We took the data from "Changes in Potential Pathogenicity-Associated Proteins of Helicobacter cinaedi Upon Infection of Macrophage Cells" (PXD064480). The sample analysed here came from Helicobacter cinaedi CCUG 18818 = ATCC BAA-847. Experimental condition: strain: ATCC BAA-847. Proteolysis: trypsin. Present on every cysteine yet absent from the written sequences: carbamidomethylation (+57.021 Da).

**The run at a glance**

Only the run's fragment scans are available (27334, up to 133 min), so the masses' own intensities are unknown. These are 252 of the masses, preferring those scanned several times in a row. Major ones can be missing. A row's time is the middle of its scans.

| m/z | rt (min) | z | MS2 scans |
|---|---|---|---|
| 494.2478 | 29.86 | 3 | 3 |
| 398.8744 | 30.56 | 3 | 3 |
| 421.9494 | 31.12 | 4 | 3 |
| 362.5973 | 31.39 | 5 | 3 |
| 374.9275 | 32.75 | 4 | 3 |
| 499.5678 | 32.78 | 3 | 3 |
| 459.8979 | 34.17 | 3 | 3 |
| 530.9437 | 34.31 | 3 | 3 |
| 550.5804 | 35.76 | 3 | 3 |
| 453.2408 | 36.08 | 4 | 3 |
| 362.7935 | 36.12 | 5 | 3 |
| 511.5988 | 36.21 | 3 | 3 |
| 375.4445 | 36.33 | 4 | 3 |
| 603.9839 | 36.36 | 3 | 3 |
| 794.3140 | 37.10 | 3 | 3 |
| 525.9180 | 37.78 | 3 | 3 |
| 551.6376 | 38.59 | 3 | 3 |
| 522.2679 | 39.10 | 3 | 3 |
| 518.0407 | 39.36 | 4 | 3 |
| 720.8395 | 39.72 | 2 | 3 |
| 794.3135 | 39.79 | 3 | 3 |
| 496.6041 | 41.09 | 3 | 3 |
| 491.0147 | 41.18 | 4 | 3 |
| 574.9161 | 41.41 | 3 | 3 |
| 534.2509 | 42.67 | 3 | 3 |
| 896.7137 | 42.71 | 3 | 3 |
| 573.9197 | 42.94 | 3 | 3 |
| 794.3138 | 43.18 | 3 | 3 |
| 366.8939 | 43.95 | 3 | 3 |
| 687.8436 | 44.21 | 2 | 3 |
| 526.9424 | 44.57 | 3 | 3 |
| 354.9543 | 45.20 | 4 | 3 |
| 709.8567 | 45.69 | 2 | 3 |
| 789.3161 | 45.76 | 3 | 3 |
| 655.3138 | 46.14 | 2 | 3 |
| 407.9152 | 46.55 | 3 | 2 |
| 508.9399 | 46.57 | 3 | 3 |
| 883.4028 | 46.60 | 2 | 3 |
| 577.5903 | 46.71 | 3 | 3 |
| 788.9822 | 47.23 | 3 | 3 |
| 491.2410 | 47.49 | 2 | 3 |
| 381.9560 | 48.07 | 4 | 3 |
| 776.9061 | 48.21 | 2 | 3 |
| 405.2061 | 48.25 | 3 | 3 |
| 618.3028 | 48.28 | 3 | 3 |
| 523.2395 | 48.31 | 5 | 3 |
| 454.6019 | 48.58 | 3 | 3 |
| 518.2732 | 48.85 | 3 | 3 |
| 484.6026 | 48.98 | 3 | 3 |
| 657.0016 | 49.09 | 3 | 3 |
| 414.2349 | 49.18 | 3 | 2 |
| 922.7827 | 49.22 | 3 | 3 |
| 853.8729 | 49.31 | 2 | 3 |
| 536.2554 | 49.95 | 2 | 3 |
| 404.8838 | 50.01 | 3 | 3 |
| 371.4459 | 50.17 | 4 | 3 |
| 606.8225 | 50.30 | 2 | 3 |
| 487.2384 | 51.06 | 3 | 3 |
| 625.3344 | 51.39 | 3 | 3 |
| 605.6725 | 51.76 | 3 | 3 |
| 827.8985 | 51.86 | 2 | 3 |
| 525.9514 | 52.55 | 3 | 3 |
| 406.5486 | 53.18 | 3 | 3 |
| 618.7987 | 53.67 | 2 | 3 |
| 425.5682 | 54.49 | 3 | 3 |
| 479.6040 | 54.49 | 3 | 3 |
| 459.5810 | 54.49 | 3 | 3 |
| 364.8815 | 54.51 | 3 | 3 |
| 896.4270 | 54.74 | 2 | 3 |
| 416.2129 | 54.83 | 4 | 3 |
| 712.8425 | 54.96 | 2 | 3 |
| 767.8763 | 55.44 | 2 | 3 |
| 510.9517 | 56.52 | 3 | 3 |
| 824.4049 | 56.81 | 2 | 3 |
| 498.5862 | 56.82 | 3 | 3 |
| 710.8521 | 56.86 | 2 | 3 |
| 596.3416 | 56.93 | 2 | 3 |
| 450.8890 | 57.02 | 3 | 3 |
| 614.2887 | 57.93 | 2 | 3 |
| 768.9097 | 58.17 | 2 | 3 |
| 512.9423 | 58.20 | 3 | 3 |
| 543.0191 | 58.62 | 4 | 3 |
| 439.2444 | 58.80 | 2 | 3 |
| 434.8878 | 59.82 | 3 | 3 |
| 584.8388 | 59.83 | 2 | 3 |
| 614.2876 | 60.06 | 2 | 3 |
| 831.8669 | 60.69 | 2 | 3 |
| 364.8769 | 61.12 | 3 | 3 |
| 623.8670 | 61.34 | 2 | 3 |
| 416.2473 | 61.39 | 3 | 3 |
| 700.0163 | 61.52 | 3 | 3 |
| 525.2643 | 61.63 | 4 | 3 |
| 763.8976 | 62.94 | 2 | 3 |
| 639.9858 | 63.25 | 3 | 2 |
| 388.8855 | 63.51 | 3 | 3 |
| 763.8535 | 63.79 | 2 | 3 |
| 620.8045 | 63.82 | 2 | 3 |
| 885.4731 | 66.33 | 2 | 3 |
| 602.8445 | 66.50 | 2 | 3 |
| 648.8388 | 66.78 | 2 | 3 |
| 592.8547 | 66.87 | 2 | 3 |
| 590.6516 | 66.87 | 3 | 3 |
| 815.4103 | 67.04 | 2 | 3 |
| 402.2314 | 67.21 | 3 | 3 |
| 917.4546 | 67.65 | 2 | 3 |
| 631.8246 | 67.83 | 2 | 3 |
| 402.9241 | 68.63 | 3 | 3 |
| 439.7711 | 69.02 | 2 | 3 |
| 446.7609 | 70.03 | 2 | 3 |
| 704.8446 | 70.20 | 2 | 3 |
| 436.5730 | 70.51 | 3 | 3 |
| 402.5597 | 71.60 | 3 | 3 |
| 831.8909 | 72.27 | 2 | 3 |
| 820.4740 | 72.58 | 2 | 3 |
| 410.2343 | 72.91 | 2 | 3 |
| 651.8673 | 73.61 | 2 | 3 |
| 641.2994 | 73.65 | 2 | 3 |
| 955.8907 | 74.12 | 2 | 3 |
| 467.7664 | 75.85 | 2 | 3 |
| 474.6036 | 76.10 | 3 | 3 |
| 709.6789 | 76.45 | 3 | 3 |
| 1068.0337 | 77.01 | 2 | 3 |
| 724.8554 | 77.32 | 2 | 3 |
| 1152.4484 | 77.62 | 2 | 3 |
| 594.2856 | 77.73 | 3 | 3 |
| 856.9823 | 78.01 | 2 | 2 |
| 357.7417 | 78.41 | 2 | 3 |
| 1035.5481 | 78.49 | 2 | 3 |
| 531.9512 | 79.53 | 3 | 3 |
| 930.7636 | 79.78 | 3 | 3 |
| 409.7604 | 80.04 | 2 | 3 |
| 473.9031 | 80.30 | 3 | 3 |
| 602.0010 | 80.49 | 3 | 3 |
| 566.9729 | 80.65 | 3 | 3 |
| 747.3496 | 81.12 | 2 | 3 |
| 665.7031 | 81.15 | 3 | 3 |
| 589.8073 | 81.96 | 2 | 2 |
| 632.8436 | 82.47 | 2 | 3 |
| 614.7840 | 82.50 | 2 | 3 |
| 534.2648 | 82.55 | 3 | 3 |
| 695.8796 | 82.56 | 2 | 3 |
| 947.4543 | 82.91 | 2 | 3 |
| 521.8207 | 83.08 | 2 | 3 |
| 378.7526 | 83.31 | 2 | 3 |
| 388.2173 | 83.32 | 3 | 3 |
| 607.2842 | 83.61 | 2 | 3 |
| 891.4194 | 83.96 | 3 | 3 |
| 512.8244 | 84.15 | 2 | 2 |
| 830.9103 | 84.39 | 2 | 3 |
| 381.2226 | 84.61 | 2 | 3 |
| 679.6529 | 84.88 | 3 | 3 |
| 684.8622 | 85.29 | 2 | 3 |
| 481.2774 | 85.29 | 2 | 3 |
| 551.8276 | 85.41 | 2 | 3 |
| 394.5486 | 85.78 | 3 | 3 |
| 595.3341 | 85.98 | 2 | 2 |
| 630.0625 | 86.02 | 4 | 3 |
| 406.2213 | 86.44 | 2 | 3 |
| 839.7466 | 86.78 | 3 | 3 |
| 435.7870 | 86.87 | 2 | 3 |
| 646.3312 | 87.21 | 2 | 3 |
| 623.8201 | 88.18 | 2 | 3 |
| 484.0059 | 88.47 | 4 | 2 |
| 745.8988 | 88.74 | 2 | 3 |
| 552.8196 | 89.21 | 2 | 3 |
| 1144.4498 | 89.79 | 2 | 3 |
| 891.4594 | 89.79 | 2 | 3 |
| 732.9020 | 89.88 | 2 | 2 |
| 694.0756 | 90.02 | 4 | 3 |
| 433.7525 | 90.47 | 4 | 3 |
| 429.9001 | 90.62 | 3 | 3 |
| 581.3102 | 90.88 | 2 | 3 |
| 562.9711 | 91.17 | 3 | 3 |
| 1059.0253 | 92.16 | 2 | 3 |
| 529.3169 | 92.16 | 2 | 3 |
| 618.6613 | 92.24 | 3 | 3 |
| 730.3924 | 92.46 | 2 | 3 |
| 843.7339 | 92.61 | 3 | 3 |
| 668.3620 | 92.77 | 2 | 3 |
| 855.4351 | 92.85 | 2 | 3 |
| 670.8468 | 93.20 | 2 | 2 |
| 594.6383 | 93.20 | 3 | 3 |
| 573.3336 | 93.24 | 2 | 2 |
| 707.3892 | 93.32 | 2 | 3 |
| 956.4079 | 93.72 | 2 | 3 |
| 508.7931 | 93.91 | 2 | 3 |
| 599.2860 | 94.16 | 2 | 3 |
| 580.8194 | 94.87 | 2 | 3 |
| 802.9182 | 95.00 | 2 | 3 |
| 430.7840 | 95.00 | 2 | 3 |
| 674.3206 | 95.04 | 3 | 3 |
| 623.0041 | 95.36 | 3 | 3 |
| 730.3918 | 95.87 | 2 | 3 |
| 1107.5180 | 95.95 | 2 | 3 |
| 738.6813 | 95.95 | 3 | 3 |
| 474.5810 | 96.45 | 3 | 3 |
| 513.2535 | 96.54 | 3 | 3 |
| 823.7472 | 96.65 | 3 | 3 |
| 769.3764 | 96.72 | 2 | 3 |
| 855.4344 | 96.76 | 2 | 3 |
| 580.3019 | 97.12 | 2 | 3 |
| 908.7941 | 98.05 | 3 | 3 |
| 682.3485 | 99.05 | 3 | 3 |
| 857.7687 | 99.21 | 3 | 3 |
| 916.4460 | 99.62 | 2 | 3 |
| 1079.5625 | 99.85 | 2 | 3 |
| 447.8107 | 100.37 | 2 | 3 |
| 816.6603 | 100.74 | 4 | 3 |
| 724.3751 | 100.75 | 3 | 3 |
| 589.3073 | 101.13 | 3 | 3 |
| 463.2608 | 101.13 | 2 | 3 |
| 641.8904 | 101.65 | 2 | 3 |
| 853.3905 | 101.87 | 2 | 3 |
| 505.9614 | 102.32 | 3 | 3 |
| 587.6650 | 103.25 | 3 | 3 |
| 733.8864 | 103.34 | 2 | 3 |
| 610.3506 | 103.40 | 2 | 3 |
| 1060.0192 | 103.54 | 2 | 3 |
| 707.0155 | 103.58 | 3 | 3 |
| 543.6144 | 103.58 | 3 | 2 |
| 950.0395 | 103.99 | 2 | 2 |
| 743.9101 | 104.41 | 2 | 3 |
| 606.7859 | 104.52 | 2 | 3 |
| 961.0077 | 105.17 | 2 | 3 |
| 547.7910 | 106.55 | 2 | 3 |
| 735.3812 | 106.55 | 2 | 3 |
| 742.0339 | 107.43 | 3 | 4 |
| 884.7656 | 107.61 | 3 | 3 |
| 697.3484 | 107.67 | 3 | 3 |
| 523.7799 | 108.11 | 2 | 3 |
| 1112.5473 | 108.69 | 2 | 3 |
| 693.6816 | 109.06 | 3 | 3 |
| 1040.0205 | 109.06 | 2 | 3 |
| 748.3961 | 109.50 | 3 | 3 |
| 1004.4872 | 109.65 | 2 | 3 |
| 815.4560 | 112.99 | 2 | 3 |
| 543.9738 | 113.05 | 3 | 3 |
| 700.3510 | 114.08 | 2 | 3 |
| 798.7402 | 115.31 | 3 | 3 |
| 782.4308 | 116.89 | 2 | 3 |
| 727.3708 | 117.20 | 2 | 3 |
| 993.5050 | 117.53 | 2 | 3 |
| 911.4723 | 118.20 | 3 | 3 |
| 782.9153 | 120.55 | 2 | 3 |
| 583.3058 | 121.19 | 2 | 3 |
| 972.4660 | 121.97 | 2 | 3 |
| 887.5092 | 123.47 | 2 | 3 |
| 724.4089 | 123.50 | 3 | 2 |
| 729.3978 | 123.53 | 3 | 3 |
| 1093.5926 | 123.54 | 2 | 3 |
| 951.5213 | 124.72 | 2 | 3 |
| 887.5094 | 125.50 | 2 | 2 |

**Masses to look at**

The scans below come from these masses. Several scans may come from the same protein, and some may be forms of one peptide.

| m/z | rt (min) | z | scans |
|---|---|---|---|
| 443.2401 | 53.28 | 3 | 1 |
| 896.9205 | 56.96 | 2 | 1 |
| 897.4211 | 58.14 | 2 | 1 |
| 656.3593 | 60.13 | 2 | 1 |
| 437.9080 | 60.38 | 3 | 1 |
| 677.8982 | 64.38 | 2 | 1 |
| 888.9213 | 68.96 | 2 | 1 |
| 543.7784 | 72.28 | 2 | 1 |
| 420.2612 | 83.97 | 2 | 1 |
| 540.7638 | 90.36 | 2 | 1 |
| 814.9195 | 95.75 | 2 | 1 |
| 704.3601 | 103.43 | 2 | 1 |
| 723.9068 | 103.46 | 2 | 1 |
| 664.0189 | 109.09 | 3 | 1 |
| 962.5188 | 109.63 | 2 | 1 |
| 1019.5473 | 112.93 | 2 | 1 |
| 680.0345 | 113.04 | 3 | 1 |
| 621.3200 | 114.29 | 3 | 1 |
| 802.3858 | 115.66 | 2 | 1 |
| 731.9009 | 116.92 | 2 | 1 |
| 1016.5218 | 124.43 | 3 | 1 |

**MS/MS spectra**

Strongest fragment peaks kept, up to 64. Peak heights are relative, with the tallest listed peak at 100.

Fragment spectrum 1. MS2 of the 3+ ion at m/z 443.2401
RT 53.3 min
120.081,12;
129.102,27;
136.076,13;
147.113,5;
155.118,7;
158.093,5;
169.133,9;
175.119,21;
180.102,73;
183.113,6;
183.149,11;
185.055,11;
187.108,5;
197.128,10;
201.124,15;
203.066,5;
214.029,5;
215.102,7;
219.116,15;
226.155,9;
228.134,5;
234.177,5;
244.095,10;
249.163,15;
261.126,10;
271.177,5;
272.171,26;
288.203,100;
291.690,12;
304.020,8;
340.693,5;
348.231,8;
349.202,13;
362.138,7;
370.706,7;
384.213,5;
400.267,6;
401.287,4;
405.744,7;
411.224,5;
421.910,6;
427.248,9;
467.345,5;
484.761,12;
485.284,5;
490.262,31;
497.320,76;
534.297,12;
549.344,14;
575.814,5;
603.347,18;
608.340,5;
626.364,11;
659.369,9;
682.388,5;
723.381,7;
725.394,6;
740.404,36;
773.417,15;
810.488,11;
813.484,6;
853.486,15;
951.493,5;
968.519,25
Ion assignments: 175.12 [y1], 272.17 [y2], 400.27 [y3], 497.32 [y4], 249.16 [y4++], 626.36 [y5], 740.40 [y6], 370.71 [y6++], 853.49 [y7], 427.25 [y7++], 968.52 [y8], 484.76 [y8++], 534.30 [y9++], 261.13 [b2], 158.09 [y1-NH3], 723.38 [y6-NH3], 951.49 [y8-NH3], 197.13 [b2-CH4SO], 411.22 [b4-CH4SO], 421.91 [precursor-CH4SO+++], 362.14 [M[Oxidation]VD internal]
ID: LM[Oxidation]VDINEPKPR
How sure: 99%
Likely co-fragmented peptide: DDKRPILSDLR/3 at m/z 443.25, with 288.20 [y2], 490.26 [y4], 603.35 [y5], 725.39 [b6], 813.48 [y7]

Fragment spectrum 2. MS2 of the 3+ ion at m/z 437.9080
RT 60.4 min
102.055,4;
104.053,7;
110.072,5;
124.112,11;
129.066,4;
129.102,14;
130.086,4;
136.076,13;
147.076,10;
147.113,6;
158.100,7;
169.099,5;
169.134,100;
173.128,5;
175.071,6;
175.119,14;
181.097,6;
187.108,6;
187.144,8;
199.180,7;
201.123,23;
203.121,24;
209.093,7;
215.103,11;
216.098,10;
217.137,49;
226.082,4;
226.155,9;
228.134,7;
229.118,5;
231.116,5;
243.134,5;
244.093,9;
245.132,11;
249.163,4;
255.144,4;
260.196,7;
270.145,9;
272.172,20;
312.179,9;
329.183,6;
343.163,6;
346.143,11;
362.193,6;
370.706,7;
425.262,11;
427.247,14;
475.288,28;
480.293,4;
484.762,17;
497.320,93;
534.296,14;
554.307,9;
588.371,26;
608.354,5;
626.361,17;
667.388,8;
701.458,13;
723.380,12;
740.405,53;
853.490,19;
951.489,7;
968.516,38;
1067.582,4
Compared with scan 1, this peptide measures about 16.00 Da lighter. Recurring here: scan 1's y5, y6, y6++, y7, y7++, y8, y8++ and y9++. Moved by the same mass: scan 1's b2 to 245.13.
Ion assignments: 175.12 [y1], 272.17 [y2], 497.32 [y4], 249.16 [y4++], 626.36 [y5], 740.41 [y6], 370.71 [y6++], 853.49 [y7], 427.25 [y7++], 968.52 [y8], 484.76 [y8++], 1067.58 [y9], 534.30 [y9++], 245.13 [b2], 255.14 [y2-NH3], 480.29 [y4-NH3], 608.35 [y5-H2O], 723.38 [y6-NH3], 362.19 [y6-NH3++], 951.49 [y8-NH3], 217.14 [a2], 187.11 [VD-CO internal], 201.12 [DI-CO internal], 203.12 [MV-CO internal], 215.10 [VD internal], 216.10 [NE-CO internal], 226.08 [NE-H2O internal], 226.16 [PK internal], 228.13 [IN internal], 229.12 [DI internal], 231.12 [MV internal], 244.09 [NE internal], 343.16 [DIN internal], 346.14 [MVD internal], 102.06 [Imm-E], 104.05 [Imm-M]
ID: LMVDINEPKPR
How sure: 99%

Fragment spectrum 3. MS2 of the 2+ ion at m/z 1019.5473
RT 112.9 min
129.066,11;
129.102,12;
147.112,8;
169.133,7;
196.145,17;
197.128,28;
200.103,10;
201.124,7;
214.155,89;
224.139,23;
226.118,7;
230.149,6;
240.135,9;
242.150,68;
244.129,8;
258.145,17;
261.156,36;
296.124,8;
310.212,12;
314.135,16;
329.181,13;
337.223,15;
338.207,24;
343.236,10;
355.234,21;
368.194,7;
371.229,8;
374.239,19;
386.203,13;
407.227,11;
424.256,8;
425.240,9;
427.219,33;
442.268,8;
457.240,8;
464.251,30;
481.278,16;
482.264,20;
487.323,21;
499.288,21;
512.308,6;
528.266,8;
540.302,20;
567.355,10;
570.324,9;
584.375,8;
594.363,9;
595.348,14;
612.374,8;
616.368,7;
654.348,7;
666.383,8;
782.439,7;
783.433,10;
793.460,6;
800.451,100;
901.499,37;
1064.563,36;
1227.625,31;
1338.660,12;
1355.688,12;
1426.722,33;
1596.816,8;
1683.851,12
Ion assignments: 147.11 [y1], 261.16 [y2], 374.24 [y3], 487.32 [y4], 616.37 [y5], 800.45 [y7], 901.50 [y8], 1064.56 [y9], 1227.63 [y10], 1355.69 [y11], 1426.72 [y12], 1596.82 [y14], 1683.85 [y15], 242.15 [b2], 355.23 [b3], 442.27 [b4], 499.29 [b5], 612.37 [b6], 129.10 [y1-H2O], 244.13 [y2-NH3], 782.44 [y7-H2O], 1338.66 [y11-NH3], 224.14 [b2-H2O], 337.22 [b3-H2O], 338.21 [b3-NH3], 424.26 [b4-H2O], 425.24 [b4-NH3], 481.28 [b5-H2O], 482.26 [b5-NH3], 594.36 [b6-H2O], 595.35 [b6-NH3], 666.38 [b7-NH3], 793.46 [b8-H2O], 214.16 [a2], 584.38 [a6], 200.10 [AQ internal], 201.12 [IS internal], 240.14 [ISG-H2O internal], 258.15 [ISG internal], 296.12 [PSE-H2O internal], 314.14 [PSE internal], 329.18 [SGIA internal], 371.23 [IISG internal], 427.22 [PSEL internal], 540.30 [PSELI internal], 654.35 [PSELIN internal]
ID: QIISGIAQYYTPSELINK
How sure: 99%

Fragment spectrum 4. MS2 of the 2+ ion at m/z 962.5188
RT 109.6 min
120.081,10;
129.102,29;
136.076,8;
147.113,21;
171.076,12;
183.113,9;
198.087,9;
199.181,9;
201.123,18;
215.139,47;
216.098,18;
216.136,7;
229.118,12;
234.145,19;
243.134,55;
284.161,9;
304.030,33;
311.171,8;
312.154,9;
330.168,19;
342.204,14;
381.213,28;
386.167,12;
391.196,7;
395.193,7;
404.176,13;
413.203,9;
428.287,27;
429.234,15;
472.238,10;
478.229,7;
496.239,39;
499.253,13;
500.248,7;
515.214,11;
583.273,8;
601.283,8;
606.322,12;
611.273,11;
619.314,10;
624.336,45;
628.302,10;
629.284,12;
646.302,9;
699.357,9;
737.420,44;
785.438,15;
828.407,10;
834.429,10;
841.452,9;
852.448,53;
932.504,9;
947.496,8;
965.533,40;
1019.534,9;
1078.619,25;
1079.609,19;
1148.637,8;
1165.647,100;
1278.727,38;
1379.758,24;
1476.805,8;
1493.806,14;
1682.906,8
Ion assignments: 147.11 [y1], 234.15 [y2], 381.21 [y3], 496.24 [y4], 624.34 [y5], 737.42 [y6], 852.45 [y7], 965.53 [y8], 1078.62 [y9], 1165.65 [y10], 1278.73 [y11], 1379.76 [y12], 1493.81 [y13], 841.45 [y15++], 243.13 [b2], 330.17 [b3], 646.30 [b6], 129.10 [y1-H2O], 216.14 [y2-H2O], 478.23 [y4-H2O], 606.32 [y5-H2O], 834.43 [y7-H2O], 1148.64 [y10-NH3], 1476.81 [y13-NH3], 312.15 [b3-H2O], 413.20 [b4-H2O], 628.30 [b6-H2O], 629.28 [b6-NH3], 828.41 [b8-H2O], 215.14 [a2], 183.11 [LS-H2O internal], 198.09 [TN-H2O internal], 201.12 [LS internal], 216.10 [TN internal], 229.12 [ID internal], 342.20 [LID internal], 391.20 [KDF internal], 404.18 [STNT internal], 429.23 [SLID internal], 472.24 [DIKD internal], 120.08 [Imm-F]
ID: LESTNTLSLIDIKDFSK
How sure: 99%

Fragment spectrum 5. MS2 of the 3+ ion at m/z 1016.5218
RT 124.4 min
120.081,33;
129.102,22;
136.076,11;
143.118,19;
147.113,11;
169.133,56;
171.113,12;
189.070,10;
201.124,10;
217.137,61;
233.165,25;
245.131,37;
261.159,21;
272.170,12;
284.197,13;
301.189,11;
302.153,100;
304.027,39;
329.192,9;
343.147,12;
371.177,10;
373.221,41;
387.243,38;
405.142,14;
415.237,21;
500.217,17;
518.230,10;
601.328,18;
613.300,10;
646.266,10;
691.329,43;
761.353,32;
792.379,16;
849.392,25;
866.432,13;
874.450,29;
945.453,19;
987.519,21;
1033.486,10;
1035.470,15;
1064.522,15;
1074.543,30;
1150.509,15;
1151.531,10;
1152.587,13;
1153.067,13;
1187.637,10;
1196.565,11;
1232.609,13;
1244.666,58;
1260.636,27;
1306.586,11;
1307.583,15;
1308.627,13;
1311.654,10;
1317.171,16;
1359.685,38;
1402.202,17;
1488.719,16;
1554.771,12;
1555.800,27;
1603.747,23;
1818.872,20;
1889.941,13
Ion assignments: 272.17 [y2], 373.22 [y3], 601.33 [y5], 761.35 [y6], 874.45 [y7], 987.52 [y8], 1074.54 [y9], 1187.64 [y10], 1244.67 [y11], 1359.69 [y12], 1488.72 [y13], 1603.75 [y14], 866.43 [y15++], 1818.87 [y16], 1889.94 [y17], 945.45 [y17++], 1152.59 [y21++], 1260.64 [y23++], 1317.17 [y24++], 1402.20 [y26++], 245.13 [b2], 302.15 [b3], 415.24 [b4], 1308.63 [y24-NH3++], 217.14 [a2], 387.24 [a4], 143.12 [GL-CO internal], 171.11 [GL internal], 189.07 [MG internal], 201.12 [LS internal], 284.20 [GLL internal], 405.14 [SEGM internal]
ID: LMGLLSEGMILASKDEN[Deamidated]GLSLLCLDTPR
How sure: 99%

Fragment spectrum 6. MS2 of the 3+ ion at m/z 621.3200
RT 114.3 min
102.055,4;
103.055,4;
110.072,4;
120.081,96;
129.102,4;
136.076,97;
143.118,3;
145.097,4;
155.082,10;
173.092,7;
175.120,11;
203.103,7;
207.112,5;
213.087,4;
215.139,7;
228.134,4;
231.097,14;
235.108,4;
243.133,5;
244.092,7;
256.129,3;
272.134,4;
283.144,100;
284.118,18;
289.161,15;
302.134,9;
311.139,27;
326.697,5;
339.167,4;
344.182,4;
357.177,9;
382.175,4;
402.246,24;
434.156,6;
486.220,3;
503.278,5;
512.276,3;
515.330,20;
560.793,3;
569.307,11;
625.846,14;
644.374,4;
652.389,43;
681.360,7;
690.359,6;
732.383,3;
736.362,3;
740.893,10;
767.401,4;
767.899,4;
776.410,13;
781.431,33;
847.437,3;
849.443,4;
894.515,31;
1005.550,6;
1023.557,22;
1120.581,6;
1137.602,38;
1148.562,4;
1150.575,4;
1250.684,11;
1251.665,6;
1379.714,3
Ion assignments: 175.12 [y1], 289.16 [y2], 402.25 [y3], 515.33 [y4], 652.39 [y5], 326.70 [y5++], 781.43 [y6], 894.52 [y7], 1023.56 [y8], 1137.60 [y9], 569.31 [y9++], 1250.68 [y10], 625.85 [y10++], 1379.71 [y11], 740.89 [y12++], 776.41 [y13++], 311.14 [b2], 382.18 [b3], 272.13 [y2-NH3], 1005.55 [y8-H2O], 503.28 [y8-H2O++], 1120.58 [y9-NH3], 560.79 [y9-NH3++], 681.36 [y11-H2O++], 732.38 [y12-NH3++], 767.40 [y13-H2O++], 767.90 [y13-NH3++], 283.14 [a2], 145.10 [AT-CO internal], 155.08 [AT-H2O internal], 173.09 [AT internal], 203.10 [TE-CO internal], 207.11 [YA-CO internal], 213.09 [TE-H2O internal], 215.14 [EL-CO internal], 228.13 [LN internal], 231.10 [TE internal], 235.11 [YA internal], 243.13 [EL internal], 244.09 [NE internal], 302.13 [ATE internal], 339.17 [ELN-H2O internal], 344.18 [TEL internal], 357.18 [ELN internal], 486.22 [ELNE internal], 102.06 [Imm-E], 110.07 [Imm-H], 120.08 [Imm-F], 136.08 [Imm-Y]
ID: FYATELNELEHIINR
How sure: 99%

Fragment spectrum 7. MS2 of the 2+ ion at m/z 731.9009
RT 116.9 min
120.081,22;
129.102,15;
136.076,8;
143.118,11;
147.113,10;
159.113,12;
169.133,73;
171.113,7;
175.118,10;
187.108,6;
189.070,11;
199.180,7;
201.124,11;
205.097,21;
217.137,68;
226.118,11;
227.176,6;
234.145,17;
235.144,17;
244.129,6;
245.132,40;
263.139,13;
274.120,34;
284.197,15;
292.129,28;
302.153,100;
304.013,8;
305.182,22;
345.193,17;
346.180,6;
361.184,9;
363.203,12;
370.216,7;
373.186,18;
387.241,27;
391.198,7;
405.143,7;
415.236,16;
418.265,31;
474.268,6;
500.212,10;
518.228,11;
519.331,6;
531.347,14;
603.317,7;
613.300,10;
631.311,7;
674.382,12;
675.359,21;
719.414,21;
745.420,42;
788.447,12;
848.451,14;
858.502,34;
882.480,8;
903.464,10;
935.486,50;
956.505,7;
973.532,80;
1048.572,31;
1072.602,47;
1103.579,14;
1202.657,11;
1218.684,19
Relative to scan 5, this peptide measures about 1584.76 Da lighter. Recurring here: scan 5's b2, b3 and b4. Moved by the same mass: that scan's y17 to 305.18 (y3 here).
Ion assignments: 147.11 [y1], 234.15 [y2], 305.18 [y3], 418.27 [y4], 531.35 [y5], 719.41 [y7], 848.45 [y8], 935.49 [y9], 1048.57 [y10], 1218.68 [y12], 675.36 [y13++], 245.13 [b2], 302.15 [b3], 415.24 [b4], 129.10 [y1-H2O], 217.14 [a2], 387.24 [a4], 284.20 [GLL internal], 405.14 [SEGM internal]
ID: LMGLLSEGMILASK
How sure: 90%

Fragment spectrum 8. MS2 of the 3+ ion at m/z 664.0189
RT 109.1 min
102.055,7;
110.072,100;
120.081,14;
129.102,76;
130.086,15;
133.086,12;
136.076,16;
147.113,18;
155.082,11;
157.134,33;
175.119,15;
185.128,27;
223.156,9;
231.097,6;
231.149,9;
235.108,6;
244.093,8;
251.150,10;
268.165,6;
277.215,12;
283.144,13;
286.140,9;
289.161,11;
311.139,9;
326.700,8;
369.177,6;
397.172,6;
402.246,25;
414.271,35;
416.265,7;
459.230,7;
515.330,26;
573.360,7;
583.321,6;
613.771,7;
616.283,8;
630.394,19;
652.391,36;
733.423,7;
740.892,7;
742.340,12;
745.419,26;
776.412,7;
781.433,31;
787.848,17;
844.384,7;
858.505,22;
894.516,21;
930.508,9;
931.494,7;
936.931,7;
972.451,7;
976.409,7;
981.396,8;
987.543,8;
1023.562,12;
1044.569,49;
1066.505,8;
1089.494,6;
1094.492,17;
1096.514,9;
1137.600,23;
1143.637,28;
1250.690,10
Compared with scan 6, the neutral mass is about 128.10 Da heavier. Recurring here: that scan's y5++, y6, y7, y8, y9, y10, y12++ and y13++.
Ion assignments: 175.12 [y1], 289.16 [y2], 402.25 [y3], 515.33 [y4], 652.39 [y5], 326.70 [y5++], 781.43 [y6], 894.52 [y7], 1023.56 [y8], 1137.60 [y9], 1250.69 [y10], 740.89 [y12++], 776.41 [y13++], 102.06 [Imm-E], 110.07 [Imm-H], 120.08 [Imm-F], 136.08 [Imm-Y]
ID: KFYATELNELEHIINR
How sure: 99%
Likely co-fragmented peptide: AIVGEIDTILQR/2 at m/z 664.38, with 185.13 [b2], 416.27 [y3], 630.39 [y5], 745.42 [y6], 858.51 [y7], 987.54 [y8], 1044.57 [y9], 1143.64 [y10]

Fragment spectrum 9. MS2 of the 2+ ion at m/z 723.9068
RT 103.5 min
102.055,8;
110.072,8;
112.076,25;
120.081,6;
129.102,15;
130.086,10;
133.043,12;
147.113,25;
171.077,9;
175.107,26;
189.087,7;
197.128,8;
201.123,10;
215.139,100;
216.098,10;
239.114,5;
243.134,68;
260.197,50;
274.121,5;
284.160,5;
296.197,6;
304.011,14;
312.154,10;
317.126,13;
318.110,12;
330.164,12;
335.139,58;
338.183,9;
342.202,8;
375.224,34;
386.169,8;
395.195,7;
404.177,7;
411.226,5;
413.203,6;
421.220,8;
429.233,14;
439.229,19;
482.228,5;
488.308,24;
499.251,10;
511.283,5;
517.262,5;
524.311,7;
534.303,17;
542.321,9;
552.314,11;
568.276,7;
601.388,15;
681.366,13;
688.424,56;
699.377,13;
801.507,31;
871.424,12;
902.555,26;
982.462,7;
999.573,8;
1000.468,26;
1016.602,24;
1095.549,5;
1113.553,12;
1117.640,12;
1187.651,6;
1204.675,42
Relative to scan 4, the neutral mass is about 477.22 Da lighter. Shared peaks include that scan's b2, b3 and y1. Moved by the same mass: that scan's y6 to 260.20 (y2 here), y7 to 375.22 (y3 here), y8 to 488.31 (y4 here), y9 to 601.39 (y5 here), y10 to 688.42 (y6 here).
Ion assignments: 147.11 [y1], 260.20 [y2], 375.22 [y3], 488.31 [y4], 601.39 [y5], 688.42 [y6], 801.51 [y7], 902.56 [y8], 1016.60 [y9], 1117.64 [y10], 1204.68 [y11], 243.13 [b2], 330.16 [b3], 129.10 [y1-H2O], 130.09 [y1-NH3], 999.57 [y9-NH3], 1187.65 [y11-NH3], 312.15 [b3-H2O], 413.20 [b4-H2O], 215.14 [a2], 171.08 [ST-H2O internal], 189.09 [ST internal], 201.12 [LS internal], 216.10 [TN internal], 342.20 [LID internal], 404.18 [STNT internal], 429.23 [SLID internal], 102.06 [Imm-E]
ID: LESTNTLSLIDIK
How sure: 99%

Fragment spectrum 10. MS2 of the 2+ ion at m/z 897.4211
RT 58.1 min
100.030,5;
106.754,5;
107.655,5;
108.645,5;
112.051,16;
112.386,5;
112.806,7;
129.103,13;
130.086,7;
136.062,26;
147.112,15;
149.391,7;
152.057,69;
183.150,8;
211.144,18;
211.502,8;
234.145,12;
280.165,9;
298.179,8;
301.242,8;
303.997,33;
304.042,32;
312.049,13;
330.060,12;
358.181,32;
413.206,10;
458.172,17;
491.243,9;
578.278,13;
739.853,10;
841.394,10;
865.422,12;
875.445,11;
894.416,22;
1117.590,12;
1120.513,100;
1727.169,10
Ion assignments: 147.11 [y1], 234.15 [y2], 491.24 [y5], 578.28 [y6], 894.42 [y9], 1120.51 [y11], 413.21 [b4], 129.10 [y1-H2O], 130.09 [y1-NH3], 280.17 [SPL-H2O internal], 298.18 [SPL internal], 358.18 [PLM[Oxidation] internal]
ID: IDSPLM[Oxidation]PESTQSGAESK as its M+1 isotope
How sure: 90%

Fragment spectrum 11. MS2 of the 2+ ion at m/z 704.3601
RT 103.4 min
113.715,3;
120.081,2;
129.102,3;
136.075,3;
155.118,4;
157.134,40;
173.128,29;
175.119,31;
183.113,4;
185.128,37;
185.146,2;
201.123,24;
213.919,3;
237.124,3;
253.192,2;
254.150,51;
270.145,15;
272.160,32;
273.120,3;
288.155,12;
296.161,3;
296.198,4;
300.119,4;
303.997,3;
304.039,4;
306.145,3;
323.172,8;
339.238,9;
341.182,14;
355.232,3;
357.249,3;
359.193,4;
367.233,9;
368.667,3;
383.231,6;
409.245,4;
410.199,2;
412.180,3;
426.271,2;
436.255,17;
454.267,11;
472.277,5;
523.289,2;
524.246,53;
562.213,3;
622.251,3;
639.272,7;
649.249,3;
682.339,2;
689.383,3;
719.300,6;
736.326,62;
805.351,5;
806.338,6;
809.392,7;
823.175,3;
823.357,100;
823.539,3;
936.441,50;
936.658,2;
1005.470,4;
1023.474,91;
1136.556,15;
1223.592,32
Ion assignments: 175.12 [y1], 524.25 [y4], 639.27 [y5], 736.33 [y6], 368.67 [y6++], 823.36 [y7], 412.18 [y7++], 936.44 [y8], 1023.47 [y9], 1136.56 [y10], 1223.59 [y11], 185.13 [b2], 272.16 [b3], 472.28 [b5], 273.12 [y2-NH3], 622.25 [y5-NH3], 719.30 [y6-NH3], 805.35 [y7-H2O], 806.34 [y7-NH3], 1005.47 [y9-H2O], 254.15 [b3-H2O], 367.23 [b4-H2O], 454.27 [b5-H2O], 157.13 [a2], 173.13 [LS-CO internal], 183.11 [LS-H2O internal], 201.12 [LS internal], 270.15 [SLS-H2O internal], 288.16 [SLS internal], 300.12 [SPD internal], 562.21 [PDSFD internal], 120.08 [Imm-F]
ID: ALSLSISPDSFDR
How sure: 99%

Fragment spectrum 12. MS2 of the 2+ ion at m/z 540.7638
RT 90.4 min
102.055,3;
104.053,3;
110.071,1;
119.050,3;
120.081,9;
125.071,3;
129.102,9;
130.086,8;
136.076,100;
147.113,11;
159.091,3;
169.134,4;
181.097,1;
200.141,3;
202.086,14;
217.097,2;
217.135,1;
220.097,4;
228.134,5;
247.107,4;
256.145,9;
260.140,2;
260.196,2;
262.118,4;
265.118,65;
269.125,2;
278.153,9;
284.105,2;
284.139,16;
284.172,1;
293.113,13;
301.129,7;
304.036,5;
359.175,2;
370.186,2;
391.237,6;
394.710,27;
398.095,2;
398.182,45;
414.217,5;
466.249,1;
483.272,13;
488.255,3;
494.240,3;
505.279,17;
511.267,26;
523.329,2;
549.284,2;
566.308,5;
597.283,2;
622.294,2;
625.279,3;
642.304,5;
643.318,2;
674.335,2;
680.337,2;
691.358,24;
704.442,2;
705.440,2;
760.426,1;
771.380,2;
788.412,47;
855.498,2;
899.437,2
Ion assignments: 147.11 [y1], 278.15 [y2], 391.24 [y3], 505.28 [y4], 691.36 [y5], 788.41 [y6], 394.71 [y6++], 293.11 [b2], 129.10 [y1-H2O], 130.09 [y1-NH3], 260.14 [y2-H2O], 488.26 [y4-NH3], 674.34 [y5-NH3], 771.38 [y6-NH3], 899.44 [y7-H2O], 265.12 [a2], 200.14 [NL-CO internal], 228.13 [NL internal], 256.15 [PW-CO internal], 284.14 [PW internal], 301.13 [WN internal], 359.18 [NLM internal], 398.18 [PWN internal], 414.22 [WNL internal], 511.27 [PWNL internal], 642.30 [PWNLM internal], 102.06 [Imm-E], 104.05 [Imm-M], 136.08 [Imm-Y], 159.09 [Imm-W]
ID: YEPWNLMK
How sure: 99%

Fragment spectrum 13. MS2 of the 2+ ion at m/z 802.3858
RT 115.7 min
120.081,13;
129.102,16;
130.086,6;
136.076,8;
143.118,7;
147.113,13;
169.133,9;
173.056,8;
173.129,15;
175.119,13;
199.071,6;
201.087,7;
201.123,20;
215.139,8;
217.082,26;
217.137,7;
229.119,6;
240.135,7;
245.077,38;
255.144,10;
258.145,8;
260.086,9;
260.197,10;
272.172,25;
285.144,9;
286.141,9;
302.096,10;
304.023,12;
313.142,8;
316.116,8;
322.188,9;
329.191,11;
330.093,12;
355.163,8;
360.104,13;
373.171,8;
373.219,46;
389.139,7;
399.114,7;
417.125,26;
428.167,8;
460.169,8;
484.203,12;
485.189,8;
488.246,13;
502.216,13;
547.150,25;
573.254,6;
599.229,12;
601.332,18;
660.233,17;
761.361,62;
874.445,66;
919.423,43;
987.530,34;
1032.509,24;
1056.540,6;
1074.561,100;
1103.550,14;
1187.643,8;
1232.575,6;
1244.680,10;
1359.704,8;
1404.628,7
Against scan 5, the neutral mass is about 1443.79 Da lighter. Recurring here: scan 5's y3, y5, y6, y7, y8, y9, y10 and y12.
Ion assignments: 175.12 [y1], 272.17 [y2], 373.22 [y3], 488.25 [y4], 601.33 [y5], 761.36 [y6], 874.45 [y7], 987.53 [y8], 1074.56 [y9], 1187.64 [y10], 1359.70 [y12], 245.08 [b2], 360.10 [b3], 417.13 [b4], 255.14 [y2-NH3], 399.11 [b4-H2O], 599.23 [b6-H2O], 217.08 [a2], 173.06 [N[Deamidated]G internal], 173.13 [LS-CO internal], 201.12 [LS internal], 229.12 [LD internal], 240.14 [GLS-H2O internal], 258.15 [GLS internal], 286.14 [N[Deamidated]GL internal], 302.10 [EN[Deamidated]G internal], 373.17 [N[Deamidated]GLS internal]
ID: DEN[Deamidated]GLSLLCLDTPR
How sure: 99%

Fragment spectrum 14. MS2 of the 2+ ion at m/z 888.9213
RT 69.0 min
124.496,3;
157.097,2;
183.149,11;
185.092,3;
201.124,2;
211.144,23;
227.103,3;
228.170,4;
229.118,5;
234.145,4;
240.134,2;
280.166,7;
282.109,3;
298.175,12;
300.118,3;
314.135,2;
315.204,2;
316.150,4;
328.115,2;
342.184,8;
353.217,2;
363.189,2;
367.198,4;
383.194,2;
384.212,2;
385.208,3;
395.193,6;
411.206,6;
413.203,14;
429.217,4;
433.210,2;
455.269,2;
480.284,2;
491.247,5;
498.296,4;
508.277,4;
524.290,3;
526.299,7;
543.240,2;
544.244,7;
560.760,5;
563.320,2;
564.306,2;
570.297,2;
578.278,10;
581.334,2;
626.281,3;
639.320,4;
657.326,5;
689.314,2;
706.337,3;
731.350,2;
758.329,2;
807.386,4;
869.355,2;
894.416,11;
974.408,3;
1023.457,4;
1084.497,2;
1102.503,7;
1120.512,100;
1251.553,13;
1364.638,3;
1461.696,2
Ion assignments: 234.15 [y2], 363.19 [y3], 491.25 [y5], 578.28 [y6], 706.34 [y7], 807.39 [y8], 894.42 [y9], 1023.46 [y10], 1120.51 [y11], 560.76 [y11++], 1251.55 [y12], 626.28 [y12++], 1364.64 [y13], 1461.70 [y14], 731.35 [y14++], 229.12 [b2], 316.15 [b3], 413.20 [b4], 657.33 [b6], 689.31 [y7-NH3], 1102.50 [y11-H2O], 395.19 [b4-H2O], 508.28 [b5-H2O], 639.32 [b6-H2O], 201.12 [a2], 385.21 [a4], 157.10 [SP-CO internal], 183.15 [PL-CO internal], 185.09 [SP internal], 211.14 [PL internal], 227.10 [PE internal], 280.17 [SPL-H2O internal], 282.11 [DSP-H2O internal], 298.18 [SPL internal], 300.12 [DSP internal], 314.14 [PES internal], 342.18 [PLM internal], 429.22 [SPLM internal], 543.24 [PESTQ internal]
ID: IDSPLMPESTQSGAESK
How sure: 99%

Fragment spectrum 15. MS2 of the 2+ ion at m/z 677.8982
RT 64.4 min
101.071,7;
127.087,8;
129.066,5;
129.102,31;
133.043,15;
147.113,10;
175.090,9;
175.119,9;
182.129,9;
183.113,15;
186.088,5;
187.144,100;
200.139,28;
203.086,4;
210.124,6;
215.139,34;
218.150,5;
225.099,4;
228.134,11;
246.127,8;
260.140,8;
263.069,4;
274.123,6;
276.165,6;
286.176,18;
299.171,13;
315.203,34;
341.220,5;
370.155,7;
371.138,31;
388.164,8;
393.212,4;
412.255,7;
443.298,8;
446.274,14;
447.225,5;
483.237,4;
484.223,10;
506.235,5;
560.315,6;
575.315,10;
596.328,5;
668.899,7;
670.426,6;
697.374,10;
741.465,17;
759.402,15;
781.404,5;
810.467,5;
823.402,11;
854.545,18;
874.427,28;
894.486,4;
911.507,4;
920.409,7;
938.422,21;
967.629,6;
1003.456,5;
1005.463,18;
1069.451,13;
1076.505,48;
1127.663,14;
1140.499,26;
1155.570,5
Ion assignments: 147.11 [y1], 218.15 [y2], 315.20 [y3], 443.30 [y4], 670.43 [y6], 741.47 [y7], 854.55 [y8], 967.63 [y9], 1127.66 [y10], 228.13 [b2], 388.16 [b3], 129.10 [y1-H2O], 210.12 [b2-H2O], 370.16 [b3-H2O], 371.14 [b3-NH3], 483.24 [b4-H2O], 484.22 [b4-NH3], 596.33 [b5-H2O], 781.40 [b7-H2O], 894.49 [b8-H2O], 101.07 [a1], 200.14 [a2], 668.90 [precursor-H2O++], 299.17 [IAN internal], 412.26 [IIAN internal], 133.04 [Imm-C(cam)]
ID: QVCIIANLKPAK
How sure: 99%
Likely co-fragmented peptide: TIAMDM[Oxidation]TEGLTR/2 at m/z 677.82, with 175.12 [y1], 215.14 [b2], 276.17 [y2], 286.18 [b3], 446.27 [y4], 575.32 [y5], 823.40 [y7], 938.42 [y8], 1140.50 [y10]

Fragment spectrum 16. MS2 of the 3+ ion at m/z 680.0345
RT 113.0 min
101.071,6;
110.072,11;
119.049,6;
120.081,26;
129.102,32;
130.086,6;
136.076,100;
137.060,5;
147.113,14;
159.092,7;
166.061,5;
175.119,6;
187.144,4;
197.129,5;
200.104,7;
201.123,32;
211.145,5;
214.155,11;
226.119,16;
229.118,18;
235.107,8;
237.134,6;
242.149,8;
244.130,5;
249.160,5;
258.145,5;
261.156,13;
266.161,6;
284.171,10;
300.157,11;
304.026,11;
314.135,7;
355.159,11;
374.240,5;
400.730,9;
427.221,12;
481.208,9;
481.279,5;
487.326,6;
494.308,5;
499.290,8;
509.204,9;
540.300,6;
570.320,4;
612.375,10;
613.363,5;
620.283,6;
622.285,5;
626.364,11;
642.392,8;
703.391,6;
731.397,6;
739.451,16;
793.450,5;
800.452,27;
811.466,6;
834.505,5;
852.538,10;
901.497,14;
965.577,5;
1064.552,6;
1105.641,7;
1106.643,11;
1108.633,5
The same neutral mass as scan 3, at another charge and at about the same time. The peaks in common include that scan's b6, y1, y2, y3, y4, y7, y8 and y9.
Ion assignments: 147.11 [y1], 261.16 [y2], 374.24 [y3], 487.33 [y4], 703.39 [y6], 800.45 [y7], 400.73 [y7++], 901.50 [y8], 1064.55 [y9], 242.15 [b2], 499.29 [b5], 612.38 [b6], 811.47 [b8], 129.10 [y1-H2O], 130.09 [y1-NH3], 244.13 [y2-NH3], 481.28 [b5-H2O], 793.45 [b8-H2O], 101.07 [a1], 214.16 [a2], 258.15 [ISG internal], 314.14 [PSE internal], 427.22 [PSEL internal], 540.30 [PSELI internal], 136.08 [Imm-Y]
ID: QIISGIAQYYTPSELINK
How sure: 99%

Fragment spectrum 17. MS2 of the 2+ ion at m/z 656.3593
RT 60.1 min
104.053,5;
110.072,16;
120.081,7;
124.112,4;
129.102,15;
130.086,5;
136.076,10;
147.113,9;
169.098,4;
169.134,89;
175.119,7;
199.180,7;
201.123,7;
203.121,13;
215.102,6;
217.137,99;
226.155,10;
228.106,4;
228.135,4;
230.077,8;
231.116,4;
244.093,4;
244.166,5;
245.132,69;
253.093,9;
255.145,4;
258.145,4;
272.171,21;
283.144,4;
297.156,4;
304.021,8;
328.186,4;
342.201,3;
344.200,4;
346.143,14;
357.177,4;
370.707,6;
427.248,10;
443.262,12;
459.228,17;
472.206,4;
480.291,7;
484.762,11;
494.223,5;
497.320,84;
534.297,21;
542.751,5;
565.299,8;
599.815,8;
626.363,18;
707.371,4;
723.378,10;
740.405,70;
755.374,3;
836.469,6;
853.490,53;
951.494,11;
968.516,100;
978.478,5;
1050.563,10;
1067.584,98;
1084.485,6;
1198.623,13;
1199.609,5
Same neutral mass as scan 2, in a different charge state and at about the same time. The peaks in common include scan 2's y6, y6++, y7, y7++, y8, y8++, y9 and y9++.
Ion assignments: 175.12 [y1], 272.17 [y2], 497.32 [y4], 626.36 [y5], 740.41 [y6], 370.71 [y6++], 853.49 [y7], 427.25 [y7++], 968.52 [y8], 484.76 [y8++], 1067.58 [y9], 534.30 [y9++], 1198.62 [y10], 599.82 [y10++], 245.13 [b2], 344.20 [b3], 459.23 [b4], 255.15 [y2-NH3], 480.29 [y4-NH3], 723.38 [y6-NH3], 836.47 [y7-NH3], 951.49 [y8-NH3], 1050.56 [y9-NH3], 217.14 [a2], 203.12 [MV-CO internal], 215.10 [VD internal], 226.16 [PK internal], 228.14 [IN internal], 231.12 [MV internal], 244.09 [NE internal], 328.19 [VDI internal], 346.14 [MVD internal], 357.18 [INE internal], 472.21 [DINE internal], 104.05 [Imm-M]
ID: LMVDINEPKPR
How sure: 99%

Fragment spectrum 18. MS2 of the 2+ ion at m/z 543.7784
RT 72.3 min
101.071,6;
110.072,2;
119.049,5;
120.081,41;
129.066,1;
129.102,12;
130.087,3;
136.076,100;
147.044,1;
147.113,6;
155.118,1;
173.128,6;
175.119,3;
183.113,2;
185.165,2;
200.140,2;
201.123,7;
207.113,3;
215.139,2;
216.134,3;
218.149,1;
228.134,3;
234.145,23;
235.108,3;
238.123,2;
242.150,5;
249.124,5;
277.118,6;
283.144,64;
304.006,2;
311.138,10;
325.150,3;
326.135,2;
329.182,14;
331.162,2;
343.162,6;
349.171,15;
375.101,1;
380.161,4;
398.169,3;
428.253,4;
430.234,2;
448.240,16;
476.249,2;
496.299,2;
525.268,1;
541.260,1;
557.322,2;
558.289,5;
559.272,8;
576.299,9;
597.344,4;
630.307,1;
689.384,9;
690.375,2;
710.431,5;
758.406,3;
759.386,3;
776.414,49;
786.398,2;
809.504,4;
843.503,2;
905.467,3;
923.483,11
Ion assignments: 147.11 [y1], 234.15 [y2], 349.17 [y3], 448.24 [y4], 576.30 [y5], 689.38 [y6], 776.41 [y7], 923.48 [y8], 311.14 [b2], 398.17 [b3], 129.10 [y1-H2O], 130.09 [y1-NH3], 216.13 [y2-H2O], 331.16 [y3-H2O], 430.23 [y4-H2O], 558.29 [y5-H2O], 559.27 [y5-NH3], 758.41 [y7-H2O], 759.39 [y7-NH3], 905.47 [y8-H2O], 380.16 [b3-H2O], 283.14 [a2], 173.13 [SL-CO internal], 183.11 [SL-H2O internal], 200.14 [QV-CO internal], 201.12 [SL internal], 207.11 [FS-CO internal], 228.13 [QV internal], 235.11 [FS internal], 242.15 [LQ internal], 329.18 [SLQ internal], 343.16 [QVD internal], 428.25 [SLQV internal], 476.25 [FSLQ internal], 101.07 [Imm-Q], 120.08 [Imm-F], 136.08 [Imm-Y]
ID: YFSLQVDSK
How sure: 99%

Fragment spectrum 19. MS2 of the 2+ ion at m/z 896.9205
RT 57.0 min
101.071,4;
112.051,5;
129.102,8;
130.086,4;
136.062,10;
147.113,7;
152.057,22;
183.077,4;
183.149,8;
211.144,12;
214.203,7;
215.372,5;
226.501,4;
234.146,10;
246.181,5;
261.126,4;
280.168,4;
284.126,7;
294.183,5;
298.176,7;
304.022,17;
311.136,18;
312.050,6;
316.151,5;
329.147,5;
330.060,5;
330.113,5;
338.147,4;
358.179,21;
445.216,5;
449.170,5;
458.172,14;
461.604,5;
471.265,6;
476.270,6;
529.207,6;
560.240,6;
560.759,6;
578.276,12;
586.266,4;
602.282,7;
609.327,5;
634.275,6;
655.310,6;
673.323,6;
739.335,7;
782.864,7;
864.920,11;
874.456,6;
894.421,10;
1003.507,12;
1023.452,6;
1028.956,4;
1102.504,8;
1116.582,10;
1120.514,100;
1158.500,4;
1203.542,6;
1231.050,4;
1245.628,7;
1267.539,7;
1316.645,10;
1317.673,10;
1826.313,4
Relative to scan 14, this peptide measures about 16.00 Da heavier. Shared peaks include scan 14's b3, y2, y6, y9, y10, y11 and y11++. Moved by the same mass, divided by the ion's charge: scan 14's b6 to 673.32, y12 to 1267.54, y12++ to 634.28, y14++ to 739.34.
Ion assignments: 147.11 [y1], 234.15 [y2], 578.28 [y6], 894.42 [y9], 1023.45 [y10], 1120.51 [y11], 560.76 [y11++], 1267.54 [y12], 634.28 [y12++], 739.34 [y14++], 782.86 [y15++], 316.15 [b3], 673.32 [b6], 129.10 [y1-H2O], 130.09 [y1-NH3], 1102.50 [y11-H2O], 1203.54 [y12-CH4SO], 609.33 [b6-CH4SO], 655.31 [b6-H2O], 864.92 [precursor-CH4SO++], 280.17 [SPL-H2O internal], 298.18 [SPL internal], 358.18 [PLM[Oxidation] internal], 101.07 [Imm-Q]
ID: IDSPLM[Oxidation]PESTQSGAESK
How sure: 99%

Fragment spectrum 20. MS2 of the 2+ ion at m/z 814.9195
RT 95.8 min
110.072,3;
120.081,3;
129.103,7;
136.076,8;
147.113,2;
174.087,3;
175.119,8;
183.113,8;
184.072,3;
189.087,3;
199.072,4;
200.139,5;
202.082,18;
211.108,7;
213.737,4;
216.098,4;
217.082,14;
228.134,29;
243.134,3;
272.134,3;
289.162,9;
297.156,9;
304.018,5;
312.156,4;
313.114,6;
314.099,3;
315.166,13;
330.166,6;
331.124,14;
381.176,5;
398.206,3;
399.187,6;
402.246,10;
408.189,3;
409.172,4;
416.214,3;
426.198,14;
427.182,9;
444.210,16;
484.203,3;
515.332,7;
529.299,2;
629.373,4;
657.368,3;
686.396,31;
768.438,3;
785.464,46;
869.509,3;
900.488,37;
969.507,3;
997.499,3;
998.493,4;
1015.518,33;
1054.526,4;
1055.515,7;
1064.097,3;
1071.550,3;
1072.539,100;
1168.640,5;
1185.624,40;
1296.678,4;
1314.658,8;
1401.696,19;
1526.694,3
Ion assignments: 175.12 [y1], 289.16 [y2], 402.25 [y3], 515.33 [y4], 629.37 [y5], 686.40 [y6], 785.46 [y7], 900.49 [y8], 1015.52 [y9], 1072.54 [y10], 1185.62 [y11], 1314.66 [y12], 1401.70 [y13], 228.13 [b2], 315.17 [b3], 444.21 [b4], 272.13 [y2-NH3], 768.44 [y7-NH3], 997.50 [y9-H2O], 998.49 [y9-NH3], 1054.53 [y10-H2O], 1055.52 [y10-NH3], 211.11 [b2-NH3], 297.16 [b3-H2O], 426.20 [b4-H2O], 427.18 [b4-NH3], 200.14 [a2], 416.21 [a4], 174.09 [NS-CO internal], 184.07 [NS-H2O internal], 189.09 [SE-CO internal], 199.07 [SE-H2O internal], 202.08 [NS internal], 217.08 [SE internal], 243.13 [EL internal], 312.16 [SEL-H2O internal], 313.11 [NSE-H2O internal], 330.17 [SEL internal], 331.12 [NSE internal]
ID: INSELGN[Deamidated]DVGNLLNR
How sure: 99%

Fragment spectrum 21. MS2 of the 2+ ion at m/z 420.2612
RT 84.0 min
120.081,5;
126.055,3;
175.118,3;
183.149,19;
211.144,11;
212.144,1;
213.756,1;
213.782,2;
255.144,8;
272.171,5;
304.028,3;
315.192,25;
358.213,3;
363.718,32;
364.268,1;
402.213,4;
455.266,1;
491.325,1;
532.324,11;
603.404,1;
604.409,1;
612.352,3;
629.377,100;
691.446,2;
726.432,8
Ion assignments: 175.12 [y1], 272.17 [y2], 532.32 [y4], 629.38 [y5], 315.19 [y5++], 726.43 [y6], 363.72 [y6++], 211.14 [b2], 255.14 [y2-NH3], 402.21 [y3-NH3], 612.35 [y5-NH3], 183.15 [a2], 358.21 [PLF internal], 455.27 [PPLF internal], 120.08 [Imm-F]
ID: IPPLFPR
How sure: 99%

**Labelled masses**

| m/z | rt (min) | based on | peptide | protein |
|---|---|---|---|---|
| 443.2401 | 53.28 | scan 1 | LM[Oxidation]VDINEPKPR | metG |
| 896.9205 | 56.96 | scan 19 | IDSPLM[Oxidation]PESTQSGAESK | metG |
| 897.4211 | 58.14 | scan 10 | IDSPLM[Oxidation]PESTQSGAESK as its M+1 isotope | metG |
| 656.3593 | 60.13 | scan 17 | LMVDINEPKPR | metG |
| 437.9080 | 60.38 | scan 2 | LMVDINEPKPR | metG |
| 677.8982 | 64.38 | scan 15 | QVCIIANLKPAK | metG |
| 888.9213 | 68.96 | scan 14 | IDSPLMPESTQSGAESK | metG |
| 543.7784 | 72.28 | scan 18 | YFSLQVDSK | metG |
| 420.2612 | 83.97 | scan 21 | IPPLFPR | metG |
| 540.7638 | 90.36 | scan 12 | YEPWNLMK | metG |
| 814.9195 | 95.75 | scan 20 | INSELGN[Deamidated]DVGNLLNR | metG |
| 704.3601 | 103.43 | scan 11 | ALSLSISPDSFDR | metG |
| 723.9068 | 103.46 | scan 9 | LESTNTLSLIDIK | metG |
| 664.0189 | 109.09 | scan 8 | KFYATELNELEHIINR | metG |
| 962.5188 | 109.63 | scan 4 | LESTNTLSLIDIKDFSK | metG |
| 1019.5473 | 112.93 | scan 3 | QIISGIAQYYTPSELINK | metG |
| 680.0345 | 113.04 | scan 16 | QIISGIAQYYTPSELINK | metG |
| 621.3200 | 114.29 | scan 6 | FYATELNELEHIINR | metG |
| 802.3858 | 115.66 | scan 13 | DEN[Deamidated]GLSLLCLDTPR | metG |
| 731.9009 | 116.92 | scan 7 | LMGLLSEGMILASK | metG |
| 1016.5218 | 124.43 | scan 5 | LMGLLSEGMILASKDEN[Deamidated]GLSLLCLDTPR | metG |

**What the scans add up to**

- Scans 1, 2, 3, 4, 5, 6, 7, 8, 9, 10, 11, 12, 13, 14, 15, 16, 17, 18, 19, 20 and 21: 16 peptides of Methionine--tRNA ligase (metG, A0ABN0BCT8). These scans cover residues 349-363, 371-379, 383-398, 429-436, 475-487, 503-526, 541-557 and 580-648 of its 655 residues.